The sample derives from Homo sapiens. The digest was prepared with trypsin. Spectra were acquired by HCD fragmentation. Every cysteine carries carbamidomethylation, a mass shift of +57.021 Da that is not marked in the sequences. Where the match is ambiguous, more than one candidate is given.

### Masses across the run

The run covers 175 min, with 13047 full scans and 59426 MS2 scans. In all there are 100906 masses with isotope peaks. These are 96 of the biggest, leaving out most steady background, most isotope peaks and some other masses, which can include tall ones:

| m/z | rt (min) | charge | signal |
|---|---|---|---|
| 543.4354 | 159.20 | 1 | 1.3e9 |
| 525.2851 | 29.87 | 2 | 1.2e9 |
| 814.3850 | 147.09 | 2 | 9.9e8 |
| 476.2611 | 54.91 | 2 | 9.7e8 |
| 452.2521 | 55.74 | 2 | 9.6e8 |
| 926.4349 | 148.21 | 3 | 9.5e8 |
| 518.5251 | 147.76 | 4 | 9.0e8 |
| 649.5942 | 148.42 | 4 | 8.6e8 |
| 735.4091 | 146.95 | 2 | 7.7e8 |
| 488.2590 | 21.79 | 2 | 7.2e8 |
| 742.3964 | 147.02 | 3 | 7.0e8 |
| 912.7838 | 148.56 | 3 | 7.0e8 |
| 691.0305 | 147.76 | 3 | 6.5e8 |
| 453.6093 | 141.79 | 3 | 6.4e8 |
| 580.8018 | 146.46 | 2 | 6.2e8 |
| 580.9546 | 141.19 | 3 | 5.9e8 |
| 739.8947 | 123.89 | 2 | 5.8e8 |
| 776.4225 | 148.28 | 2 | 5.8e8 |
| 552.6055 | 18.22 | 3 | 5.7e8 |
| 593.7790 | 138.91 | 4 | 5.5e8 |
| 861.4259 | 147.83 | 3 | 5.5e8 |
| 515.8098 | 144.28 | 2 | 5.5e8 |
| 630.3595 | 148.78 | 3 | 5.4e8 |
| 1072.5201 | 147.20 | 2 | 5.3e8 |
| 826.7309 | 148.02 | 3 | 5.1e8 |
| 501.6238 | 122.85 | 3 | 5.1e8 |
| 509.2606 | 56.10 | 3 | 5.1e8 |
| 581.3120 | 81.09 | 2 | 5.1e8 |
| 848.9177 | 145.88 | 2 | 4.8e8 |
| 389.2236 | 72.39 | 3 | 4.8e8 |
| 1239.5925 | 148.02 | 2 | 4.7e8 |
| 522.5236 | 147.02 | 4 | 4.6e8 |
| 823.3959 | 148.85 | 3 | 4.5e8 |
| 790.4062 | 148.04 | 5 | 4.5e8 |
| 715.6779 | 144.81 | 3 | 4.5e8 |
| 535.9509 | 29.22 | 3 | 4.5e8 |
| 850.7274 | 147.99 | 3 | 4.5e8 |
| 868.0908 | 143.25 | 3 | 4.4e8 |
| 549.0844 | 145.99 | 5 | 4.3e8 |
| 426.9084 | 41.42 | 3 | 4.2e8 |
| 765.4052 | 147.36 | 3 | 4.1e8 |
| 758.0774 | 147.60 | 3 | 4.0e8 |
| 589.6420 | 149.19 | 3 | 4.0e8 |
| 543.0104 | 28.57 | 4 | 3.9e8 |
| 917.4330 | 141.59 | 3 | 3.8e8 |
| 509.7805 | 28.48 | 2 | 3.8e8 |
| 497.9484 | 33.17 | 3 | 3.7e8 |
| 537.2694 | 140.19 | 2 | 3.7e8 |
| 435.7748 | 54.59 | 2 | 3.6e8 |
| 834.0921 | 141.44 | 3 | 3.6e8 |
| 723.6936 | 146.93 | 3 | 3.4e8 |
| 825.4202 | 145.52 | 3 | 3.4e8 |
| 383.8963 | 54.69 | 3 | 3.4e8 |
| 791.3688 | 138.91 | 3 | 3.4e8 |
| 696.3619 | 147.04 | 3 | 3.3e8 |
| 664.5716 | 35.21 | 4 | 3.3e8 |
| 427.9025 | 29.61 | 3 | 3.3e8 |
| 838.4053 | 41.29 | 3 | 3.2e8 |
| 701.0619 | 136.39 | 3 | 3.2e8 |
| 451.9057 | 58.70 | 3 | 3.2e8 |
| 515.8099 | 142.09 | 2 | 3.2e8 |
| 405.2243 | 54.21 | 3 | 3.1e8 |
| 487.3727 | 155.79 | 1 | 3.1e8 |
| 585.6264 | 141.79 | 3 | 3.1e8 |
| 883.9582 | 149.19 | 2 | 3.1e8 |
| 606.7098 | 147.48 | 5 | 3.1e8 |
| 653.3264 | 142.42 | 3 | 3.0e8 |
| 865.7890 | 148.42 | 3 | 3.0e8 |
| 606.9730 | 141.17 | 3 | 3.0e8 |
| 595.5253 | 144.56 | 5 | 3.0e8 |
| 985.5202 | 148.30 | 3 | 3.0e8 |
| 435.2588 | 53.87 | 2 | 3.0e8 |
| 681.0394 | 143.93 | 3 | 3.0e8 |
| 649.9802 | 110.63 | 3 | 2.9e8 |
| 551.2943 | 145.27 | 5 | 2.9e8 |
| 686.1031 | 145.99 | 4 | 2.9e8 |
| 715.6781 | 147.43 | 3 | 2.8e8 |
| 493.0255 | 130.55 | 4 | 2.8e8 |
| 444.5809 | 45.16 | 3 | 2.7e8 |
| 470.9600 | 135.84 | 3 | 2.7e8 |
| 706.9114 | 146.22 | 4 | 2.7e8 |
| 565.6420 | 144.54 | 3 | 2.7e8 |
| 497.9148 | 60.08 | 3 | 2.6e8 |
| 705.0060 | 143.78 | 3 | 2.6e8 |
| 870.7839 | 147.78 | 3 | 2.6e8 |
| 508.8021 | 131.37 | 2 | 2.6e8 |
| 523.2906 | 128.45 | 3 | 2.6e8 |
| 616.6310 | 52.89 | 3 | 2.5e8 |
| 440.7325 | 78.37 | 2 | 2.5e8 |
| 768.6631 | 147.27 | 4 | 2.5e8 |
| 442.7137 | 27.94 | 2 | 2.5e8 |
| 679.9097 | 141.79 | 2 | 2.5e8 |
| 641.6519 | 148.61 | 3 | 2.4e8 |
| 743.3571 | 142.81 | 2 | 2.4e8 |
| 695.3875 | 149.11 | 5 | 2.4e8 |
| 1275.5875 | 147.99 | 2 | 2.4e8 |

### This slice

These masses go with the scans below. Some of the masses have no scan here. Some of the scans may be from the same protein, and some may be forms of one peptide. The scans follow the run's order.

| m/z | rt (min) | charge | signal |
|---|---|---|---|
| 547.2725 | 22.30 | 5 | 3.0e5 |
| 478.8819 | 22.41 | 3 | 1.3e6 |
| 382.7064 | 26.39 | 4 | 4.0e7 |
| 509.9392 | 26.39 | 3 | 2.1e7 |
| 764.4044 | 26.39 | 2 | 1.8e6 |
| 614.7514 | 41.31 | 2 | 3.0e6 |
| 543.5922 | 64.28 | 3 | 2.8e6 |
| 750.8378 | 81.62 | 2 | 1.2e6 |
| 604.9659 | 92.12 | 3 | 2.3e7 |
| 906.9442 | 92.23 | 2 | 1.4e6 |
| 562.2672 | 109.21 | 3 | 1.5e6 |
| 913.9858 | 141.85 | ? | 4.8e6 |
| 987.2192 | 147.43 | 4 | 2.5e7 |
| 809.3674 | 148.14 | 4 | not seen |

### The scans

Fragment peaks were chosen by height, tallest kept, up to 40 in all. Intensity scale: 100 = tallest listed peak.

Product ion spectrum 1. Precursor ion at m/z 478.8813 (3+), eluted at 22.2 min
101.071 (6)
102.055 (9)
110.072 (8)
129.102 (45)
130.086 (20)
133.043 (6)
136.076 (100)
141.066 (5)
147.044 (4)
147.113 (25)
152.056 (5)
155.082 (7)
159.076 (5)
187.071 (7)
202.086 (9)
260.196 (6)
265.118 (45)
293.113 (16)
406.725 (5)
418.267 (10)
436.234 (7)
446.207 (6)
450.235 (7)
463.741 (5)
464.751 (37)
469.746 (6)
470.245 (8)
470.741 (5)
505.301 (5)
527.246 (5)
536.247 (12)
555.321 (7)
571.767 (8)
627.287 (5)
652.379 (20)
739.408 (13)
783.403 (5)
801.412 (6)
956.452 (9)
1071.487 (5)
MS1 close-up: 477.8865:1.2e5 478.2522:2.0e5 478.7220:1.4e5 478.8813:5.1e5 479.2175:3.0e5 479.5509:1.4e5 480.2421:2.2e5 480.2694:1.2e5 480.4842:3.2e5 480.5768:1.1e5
Putative peptide: YEADGCSPHGTLK
ID confidence: 99%
Peak annotations:
147.11	y1
260.20	y2
418.27	y4
555.32	y5
652.38	y6
739.41	y7
956.45	y9
1071.49	y10
536.25	y10²⁺
571.77	y11²⁺
293.11	b2
129.10	y1-H2O
130.09	y1-NH3
527.25	y10-H2O²⁺
627.29	y12-H2O²⁺
265.12	a2
141.07	GT-H2O internal
159.08	GT internal
187.07	AD internal
102.06	immonium E
110.07	immonium H
133.04	immonium C(cam)
136.08	immonium Y

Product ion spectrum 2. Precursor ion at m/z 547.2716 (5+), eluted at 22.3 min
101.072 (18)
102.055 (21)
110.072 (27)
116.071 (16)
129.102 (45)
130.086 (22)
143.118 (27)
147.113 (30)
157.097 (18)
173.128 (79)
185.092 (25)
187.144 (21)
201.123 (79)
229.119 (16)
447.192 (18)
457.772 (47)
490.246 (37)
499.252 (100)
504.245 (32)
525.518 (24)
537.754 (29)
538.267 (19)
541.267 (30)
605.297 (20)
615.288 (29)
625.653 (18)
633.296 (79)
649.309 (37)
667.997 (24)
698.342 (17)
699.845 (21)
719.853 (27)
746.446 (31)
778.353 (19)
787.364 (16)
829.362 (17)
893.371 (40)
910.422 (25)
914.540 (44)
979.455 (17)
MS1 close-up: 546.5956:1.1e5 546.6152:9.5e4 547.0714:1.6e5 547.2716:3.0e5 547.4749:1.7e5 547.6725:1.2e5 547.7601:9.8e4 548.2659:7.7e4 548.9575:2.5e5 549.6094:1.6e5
Putative peptide: GASRSSSPGAGGGHSTSTSTSPATTLQRK at M+1
ID confidence: 60%
Peak annotations:
147.11	y1
746.45	y6
914.54	y8
457.77	y8²⁺
668.00	y21³⁺
633.30	b7
787.36	b9
129.10	y1-H2O
130.09	y1-NH3
615.29	b7-H2O
101.07	a2
605.30	a7
110.07	immonium H

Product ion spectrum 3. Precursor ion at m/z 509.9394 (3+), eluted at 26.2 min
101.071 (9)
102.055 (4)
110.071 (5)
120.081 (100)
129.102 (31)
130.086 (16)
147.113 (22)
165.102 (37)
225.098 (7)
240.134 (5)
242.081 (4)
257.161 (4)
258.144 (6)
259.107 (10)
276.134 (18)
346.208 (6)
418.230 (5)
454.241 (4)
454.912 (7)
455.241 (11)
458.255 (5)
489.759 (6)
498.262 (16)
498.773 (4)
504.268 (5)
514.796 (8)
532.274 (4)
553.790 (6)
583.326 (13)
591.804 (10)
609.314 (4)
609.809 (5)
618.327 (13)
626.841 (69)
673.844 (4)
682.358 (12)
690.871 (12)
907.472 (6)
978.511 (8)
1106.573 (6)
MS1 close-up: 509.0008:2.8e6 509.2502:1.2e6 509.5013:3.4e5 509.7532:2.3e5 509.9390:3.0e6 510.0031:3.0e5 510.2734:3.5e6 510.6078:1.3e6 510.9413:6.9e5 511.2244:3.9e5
Putative peptide: FQSHIRVQGEAQK
ID confidence: 99%
Peak annotations:
147.11	y1
346.21	y3
532.27	y5
458.26	y8²⁺
514.80	y9²⁺
583.33	y10²⁺
626.84	y11²⁺
418.23	y11³⁺
690.87	y12²⁺
276.13	b2
498.77	b8²⁺
591.80	b10²⁺
129.10	y1-H2O
130.09	y1-NH3
257.16	y2-H2O
258.14	y2-NH3
259.11	b2-NH3
504.27	precursor-NH3³⁺
225.10	SH internal
101.07	immonium Q
102.06	immonium E
110.07	immonium H
120.08	immonium F

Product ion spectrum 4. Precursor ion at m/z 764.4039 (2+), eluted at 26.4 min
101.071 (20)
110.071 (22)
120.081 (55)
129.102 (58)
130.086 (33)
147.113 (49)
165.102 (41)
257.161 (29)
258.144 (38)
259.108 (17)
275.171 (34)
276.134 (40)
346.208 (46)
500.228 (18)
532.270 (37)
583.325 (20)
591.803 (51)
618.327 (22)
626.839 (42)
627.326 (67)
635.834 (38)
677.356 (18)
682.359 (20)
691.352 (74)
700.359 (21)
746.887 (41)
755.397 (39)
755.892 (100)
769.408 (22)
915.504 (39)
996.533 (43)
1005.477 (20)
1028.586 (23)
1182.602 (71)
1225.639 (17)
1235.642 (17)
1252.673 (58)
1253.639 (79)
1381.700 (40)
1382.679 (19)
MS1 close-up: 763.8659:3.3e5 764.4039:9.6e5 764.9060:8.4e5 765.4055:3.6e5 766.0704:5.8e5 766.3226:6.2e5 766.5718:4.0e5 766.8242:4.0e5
The same neutral mass as scan 3, at another charge and at about the same time. The peaks in common include scan 3's b2, b10²⁺, y1, y3, y5, y10²⁺ and y11²⁺.
Putative peptide: FQSHIRVQGEAQK
ID confidence: 99%
Peak annotations:
147.11	y1
275.17	y2
346.21	y3
532.27	y5
915.50	y8
1028.59	y9
583.33	y10²⁺
1252.67	y11
626.84	y11²⁺
276.13	b2
500.23	b4
769.41	b6
996.53	b8
1182.60	b10
591.80	b10²⁺
1253.64	b11
627.33	b11²⁺
1381.70	b12
691.35	b12²⁺
129.10	y1-H2O
130.09	y1-NH3
257.16	y2-H2O
258.14	y2-NH3
259.11	b2-NH3
1235.64	b11-H2O
1225.64	a11
755.40	precursor-H2O²⁺
755.89	precursor-NH3²⁺
101.07	immonium Q
110.07	immonium H
120.08	immonium F

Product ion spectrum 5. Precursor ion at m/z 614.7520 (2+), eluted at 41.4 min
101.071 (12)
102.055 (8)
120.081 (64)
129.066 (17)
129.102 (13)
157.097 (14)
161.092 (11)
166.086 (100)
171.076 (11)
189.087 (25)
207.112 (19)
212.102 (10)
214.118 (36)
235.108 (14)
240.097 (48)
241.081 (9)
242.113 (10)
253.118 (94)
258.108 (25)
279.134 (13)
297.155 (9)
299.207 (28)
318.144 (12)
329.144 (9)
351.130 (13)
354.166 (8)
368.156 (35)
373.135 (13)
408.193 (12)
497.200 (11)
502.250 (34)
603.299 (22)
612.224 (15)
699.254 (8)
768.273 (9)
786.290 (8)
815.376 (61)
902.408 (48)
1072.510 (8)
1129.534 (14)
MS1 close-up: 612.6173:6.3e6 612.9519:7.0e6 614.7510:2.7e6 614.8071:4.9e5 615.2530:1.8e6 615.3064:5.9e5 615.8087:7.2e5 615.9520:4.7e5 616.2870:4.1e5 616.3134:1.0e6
Putative peptide: EQQEDSSATSF
ID confidence: 90%
Peak annotations:
166.09	y1
253.12	y2
354.17	y3
258.11	b2
235.11	y2-H2O
240.10	b2-H2O
241.08	b2-NH3
368.16	b3-H2O
497.20	b4-H2O
612.22	b5-H2O
699.25	b6-H2O
786.29	b7-H2O
102.06	a1
161.09	TS-CO internal
171.08	TS-H2O internal
189.09	TS internal
373.14	QED internal
101.07	immonium Q
120.08	immonium F

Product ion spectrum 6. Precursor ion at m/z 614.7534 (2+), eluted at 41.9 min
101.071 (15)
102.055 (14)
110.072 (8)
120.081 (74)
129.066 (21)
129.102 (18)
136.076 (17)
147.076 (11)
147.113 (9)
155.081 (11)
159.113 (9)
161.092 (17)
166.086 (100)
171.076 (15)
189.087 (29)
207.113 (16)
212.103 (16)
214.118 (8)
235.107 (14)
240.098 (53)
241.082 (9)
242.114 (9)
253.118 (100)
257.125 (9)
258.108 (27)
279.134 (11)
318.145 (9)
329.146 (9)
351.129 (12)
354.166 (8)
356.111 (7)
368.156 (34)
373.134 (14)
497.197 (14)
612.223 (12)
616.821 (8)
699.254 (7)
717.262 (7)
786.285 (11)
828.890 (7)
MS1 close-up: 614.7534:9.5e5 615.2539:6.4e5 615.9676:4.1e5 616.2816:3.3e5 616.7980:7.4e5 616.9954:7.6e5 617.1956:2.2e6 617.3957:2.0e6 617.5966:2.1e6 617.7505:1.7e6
Same precursor as scan 5. Recurring here: scan 5's b2, y1, y2 and y3.
Putative peptide: EQQEDSSATSF
ID confidence: 99%
Peak annotations:
166.09	y1
253.12	y2
354.17	y3
258.11	b2
717.26	b6
235.11	y2-H2O
240.10	b2-H2O
241.08	b2-NH3
368.16	b3-H2O
497.20	b4-H2O
612.22	b5-H2O
699.25	b6-H2O
786.29	b7-H2O
102.06	a1
161.09	TS-CO internal
171.08	TS-H2O internal
189.09	TS internal
257.13	QQ internal
373.13	QED internal
101.07	immonium Q
120.08	immonium F

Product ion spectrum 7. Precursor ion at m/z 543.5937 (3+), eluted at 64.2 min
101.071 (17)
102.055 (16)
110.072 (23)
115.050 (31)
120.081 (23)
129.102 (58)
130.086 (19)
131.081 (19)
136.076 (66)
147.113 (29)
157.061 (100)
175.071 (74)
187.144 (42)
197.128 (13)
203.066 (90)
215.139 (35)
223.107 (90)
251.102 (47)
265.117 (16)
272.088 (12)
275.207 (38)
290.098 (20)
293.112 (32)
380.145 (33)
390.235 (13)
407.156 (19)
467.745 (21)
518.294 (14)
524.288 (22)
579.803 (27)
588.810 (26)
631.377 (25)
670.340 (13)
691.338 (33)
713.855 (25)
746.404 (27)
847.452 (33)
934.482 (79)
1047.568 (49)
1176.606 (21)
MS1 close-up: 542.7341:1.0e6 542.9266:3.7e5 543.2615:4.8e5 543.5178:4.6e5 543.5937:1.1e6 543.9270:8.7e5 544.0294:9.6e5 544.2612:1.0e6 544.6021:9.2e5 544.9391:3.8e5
Putative peptide: SDSYELSTDLQDKK
ID confidence: 99%
Peak annotations:
147.11	y1
275.21	y2
390.24	y3
518.29	y4
631.38	y5
746.40	y6
847.45	y7
934.48	y8
467.75	y8²⁺
1047.57	y9
524.29	y9²⁺
1176.61	y10
588.81	y10²⁺
670.34	y11²⁺
713.86	y12²⁺
203.07	b2
290.10	b3
129.10	y1-H2O
130.09	y1-NH3
579.80	y10-H2O²⁺
272.09	b3-H2O
175.07	a2
223.11	SY-CO internal
251.10	SY internal
265.12	YE-CO internal
293.11	YE internal
380.15	SYE internal
101.07	immonium Q
102.06	immonium E
136.08	immonium Y

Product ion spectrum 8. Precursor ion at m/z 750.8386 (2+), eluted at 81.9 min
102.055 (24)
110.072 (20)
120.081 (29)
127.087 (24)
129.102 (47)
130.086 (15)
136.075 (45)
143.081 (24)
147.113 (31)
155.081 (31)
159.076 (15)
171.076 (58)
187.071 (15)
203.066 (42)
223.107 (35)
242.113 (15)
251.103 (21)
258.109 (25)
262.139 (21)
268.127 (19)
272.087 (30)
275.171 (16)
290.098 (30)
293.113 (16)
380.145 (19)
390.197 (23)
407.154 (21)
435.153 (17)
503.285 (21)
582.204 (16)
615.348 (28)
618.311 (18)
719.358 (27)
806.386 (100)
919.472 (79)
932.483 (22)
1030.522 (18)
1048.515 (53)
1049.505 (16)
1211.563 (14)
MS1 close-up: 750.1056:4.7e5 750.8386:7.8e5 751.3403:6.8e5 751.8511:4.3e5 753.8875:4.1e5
Against scan 7, the neutral mass is about 128.10 Da lighter. Shared peaks include that scan's b2, b3 and y1. Moved by the same mass: that scan's y3 to 262.14 (y2 here), y4 to 390.20 (y3 here), y5 to 503.29 (y4 here), y6 to 618.31 (y5 here), y7 to 719.36 (y6 here).
Putative peptide: SDSYELSTDLQDK
ID confidence: 99%
Peak annotations:
147.11	y1
262.14	y2
390.20	y3
503.29	y4
618.31	y5
719.36	y6
806.39	y7
919.47	y8
1048.52	y9
1211.56	y10
203.07	b2
290.10	b3
582.20	b5
129.10	y1-H2O
130.09	y1-NH3
272.09	b3-H2O
435.15	b4-H2O
223.11	SY-CO internal
251.10	SY internal
293.11	YE internal
380.15	SYE internal
102.06	immonium E
136.08	immonium Y

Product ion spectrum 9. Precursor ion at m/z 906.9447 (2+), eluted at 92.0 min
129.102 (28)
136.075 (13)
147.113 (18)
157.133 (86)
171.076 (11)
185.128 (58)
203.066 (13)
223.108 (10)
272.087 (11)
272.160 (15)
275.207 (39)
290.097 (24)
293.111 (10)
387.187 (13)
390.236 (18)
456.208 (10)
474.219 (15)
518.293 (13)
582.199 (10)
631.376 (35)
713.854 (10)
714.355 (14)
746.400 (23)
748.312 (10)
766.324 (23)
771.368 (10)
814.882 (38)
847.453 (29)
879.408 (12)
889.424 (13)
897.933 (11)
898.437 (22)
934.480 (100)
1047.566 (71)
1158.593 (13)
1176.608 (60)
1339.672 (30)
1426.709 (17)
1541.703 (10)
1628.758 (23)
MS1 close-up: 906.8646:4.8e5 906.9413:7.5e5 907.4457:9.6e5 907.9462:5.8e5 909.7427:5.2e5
Compared with scan 7, the neutral mass is about 184.12 Da heavier. Recurring here: that scan's y4, y5, y6, y7, y8, y9, y10 and y12²⁺. Shifted by that mass: that scan's b2 to 387.19 (b4 here), b3 to 474.22 (b5 here).
Putative peptide: ALSDSYELSTDLQDKK
ID confidence: 99%
Peak annotations:
147.11	y1
275.21	y2
390.24	y3
518.29	y4
631.38	y5
746.40	y6
847.45	y7
934.48	y8
1047.57	y9
1176.61	y10
1339.67	y11
1426.71	y12
713.85	y12²⁺
771.37	y13²⁺
1628.76	y14
814.88	y14²⁺
185.13	b2
272.16	b3
387.19	b4
474.22	b5
766.32	b7
879.41	b8
129.10	y1-H2O
1158.59	y10-H2O
456.21	b5-H2O
748.31	b7-H2O
157.13	a2
897.93	precursor-H2O²⁺
898.44	precursor-NH3²⁺
203.07	SD internal
272.09	SDS-H2O internal
290.10	SDS internal
293.11	YE internal
136.08	immonium Y
714.36	y12²⁺ iso1

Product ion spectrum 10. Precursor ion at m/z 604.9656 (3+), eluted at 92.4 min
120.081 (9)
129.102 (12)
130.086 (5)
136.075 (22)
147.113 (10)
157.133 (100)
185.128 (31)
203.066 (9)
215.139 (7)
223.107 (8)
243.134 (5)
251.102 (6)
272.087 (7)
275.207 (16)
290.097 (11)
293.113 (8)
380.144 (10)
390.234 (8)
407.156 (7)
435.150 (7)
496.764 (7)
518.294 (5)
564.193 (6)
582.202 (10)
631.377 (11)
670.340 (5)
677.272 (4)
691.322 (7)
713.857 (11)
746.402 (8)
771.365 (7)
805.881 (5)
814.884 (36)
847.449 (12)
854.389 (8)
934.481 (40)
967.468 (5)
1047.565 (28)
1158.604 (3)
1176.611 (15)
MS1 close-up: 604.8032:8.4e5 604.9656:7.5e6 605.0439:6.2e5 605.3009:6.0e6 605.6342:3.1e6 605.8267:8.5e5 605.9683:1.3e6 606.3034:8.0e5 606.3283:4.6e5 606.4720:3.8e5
Same neutral mass as scan 9, at another charge and at about the same time. The peaks in common include that scan's y6, y7, y8, y9, y10, y12²⁺, y13²⁺ and y14²⁺.
Putative peptide: ALSDSYELSTDLQDKK
ID confidence: 99%
Peak annotations:
147.11	y1
275.21	y2
390.23	y3
518.29	y4
631.38	y5
746.40	y6
847.45	y7
934.48	y8
1047.57	y9
1176.61	y10
670.34	y11²⁺
713.86	y12²⁺
771.37	y13²⁺
814.88	y14²⁺
185.13	b2
129.10	y1-H2O
130.09	y1-NH3
1158.60	y10-H2O
805.88	y14-H2O²⁺
157.13	a2
203.07	SD internal
215.14	EL-CO internal
223.11	SY-CO internal
243.13	EL internal
251.10	SY internal
272.09	SDS-H2O internal
290.10	SDS internal
293.11	YE internal
380.14	SYE internal
136.08	immonium Y

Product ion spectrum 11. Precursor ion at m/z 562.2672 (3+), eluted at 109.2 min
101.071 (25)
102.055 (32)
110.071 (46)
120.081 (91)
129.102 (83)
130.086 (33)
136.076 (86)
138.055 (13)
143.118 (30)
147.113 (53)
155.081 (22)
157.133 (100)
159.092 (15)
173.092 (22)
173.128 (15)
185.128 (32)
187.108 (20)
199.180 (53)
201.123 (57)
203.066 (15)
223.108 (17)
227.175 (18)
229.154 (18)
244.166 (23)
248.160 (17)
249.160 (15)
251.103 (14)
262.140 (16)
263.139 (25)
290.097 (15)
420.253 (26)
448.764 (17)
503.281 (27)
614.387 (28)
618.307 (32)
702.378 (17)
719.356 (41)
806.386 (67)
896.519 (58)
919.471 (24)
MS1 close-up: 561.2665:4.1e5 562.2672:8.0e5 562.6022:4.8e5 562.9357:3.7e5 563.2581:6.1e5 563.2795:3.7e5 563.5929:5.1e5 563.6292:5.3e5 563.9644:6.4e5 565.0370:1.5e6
Against scan 9, the neutral mass is about 128.10 Da lighter. The peaks in common include that scan's b2 and y1. Moved by the same mass: scan 9's y3 to 262.14 (y2 here), y5 to 503.28 (y4 here), y6 to 618.31 (y5 here), y7 to 719.36 (y6 here), y8 to 806.39 (y7 here).
Putative peptide: ALSDSYELSTDLQDK
ID confidence: 99%
Peak annotations:
147.11	y1
262.14	y2
503.28	y4
618.31	y5
719.36	y6
806.39	y7
919.47	y8
185.13	b2
129.10	y1-H2O
130.09	y1-NH3
157.13	a2
244.17	a3
290.10	SDS internal
101.07	immonium Q
102.06	immonium E
136.08	immonium Y

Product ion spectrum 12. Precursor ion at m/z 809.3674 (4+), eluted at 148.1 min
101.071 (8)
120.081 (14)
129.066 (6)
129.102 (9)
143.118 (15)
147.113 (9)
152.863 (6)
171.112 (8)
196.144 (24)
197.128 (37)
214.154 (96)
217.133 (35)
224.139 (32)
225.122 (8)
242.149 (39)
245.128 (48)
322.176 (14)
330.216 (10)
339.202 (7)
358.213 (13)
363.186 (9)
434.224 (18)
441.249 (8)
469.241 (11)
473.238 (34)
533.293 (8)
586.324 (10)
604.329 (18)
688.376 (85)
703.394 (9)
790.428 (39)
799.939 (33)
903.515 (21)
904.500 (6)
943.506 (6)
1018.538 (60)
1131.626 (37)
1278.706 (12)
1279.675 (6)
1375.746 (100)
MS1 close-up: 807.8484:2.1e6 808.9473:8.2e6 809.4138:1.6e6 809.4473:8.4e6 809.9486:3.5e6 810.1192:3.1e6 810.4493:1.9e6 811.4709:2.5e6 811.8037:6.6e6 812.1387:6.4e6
Putative peptide: unassigned

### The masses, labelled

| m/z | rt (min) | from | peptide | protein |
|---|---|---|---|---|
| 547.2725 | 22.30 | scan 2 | GASRSSSPGAGGGHSTSTSTSPATTLQRK at M+1 (uncertain) | IQSEC2, if the peptide is right |
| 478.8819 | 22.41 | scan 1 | YEADGCSPHGTLK | IQSEC2 |
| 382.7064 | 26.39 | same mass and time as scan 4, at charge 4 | FQSHIRVQGEAQK | IQSEC2 |
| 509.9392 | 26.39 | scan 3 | FQSHIRVQGEAQK | IQSEC2 |
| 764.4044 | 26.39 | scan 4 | FQSHIRVQGEAQK | IQSEC2 |
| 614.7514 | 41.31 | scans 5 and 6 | EQQEDSSATSF | IQSEC2 |
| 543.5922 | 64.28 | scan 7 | SDSYELSTDLQDKK | IQSEC2 |
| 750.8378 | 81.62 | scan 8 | SDSYELSTDLQDK | IQSEC2 |
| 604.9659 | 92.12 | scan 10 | ALSDSYELSTDLQDKK | IQSEC2 |
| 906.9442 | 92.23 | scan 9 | ALSDSYELSTDLQDKK | IQSEC2 |
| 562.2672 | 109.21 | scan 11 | ALSDSYELSTDLQDK | IQSEC2 |
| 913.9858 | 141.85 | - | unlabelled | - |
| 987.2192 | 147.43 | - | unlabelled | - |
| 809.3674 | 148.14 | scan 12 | unlabelled | - |

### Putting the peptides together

- Scans 1, 3, 4, 5, 6, 7, 8, 9, 10 and 11: 7 peptides of IQ motif and SEC7 domain-containing protein 2 (IQSEC2, Q5JU85). These scans cover residues 318-333, 503-513, 621-633 and 840-852 of its 1488 residues. Scan 2 may belong here too.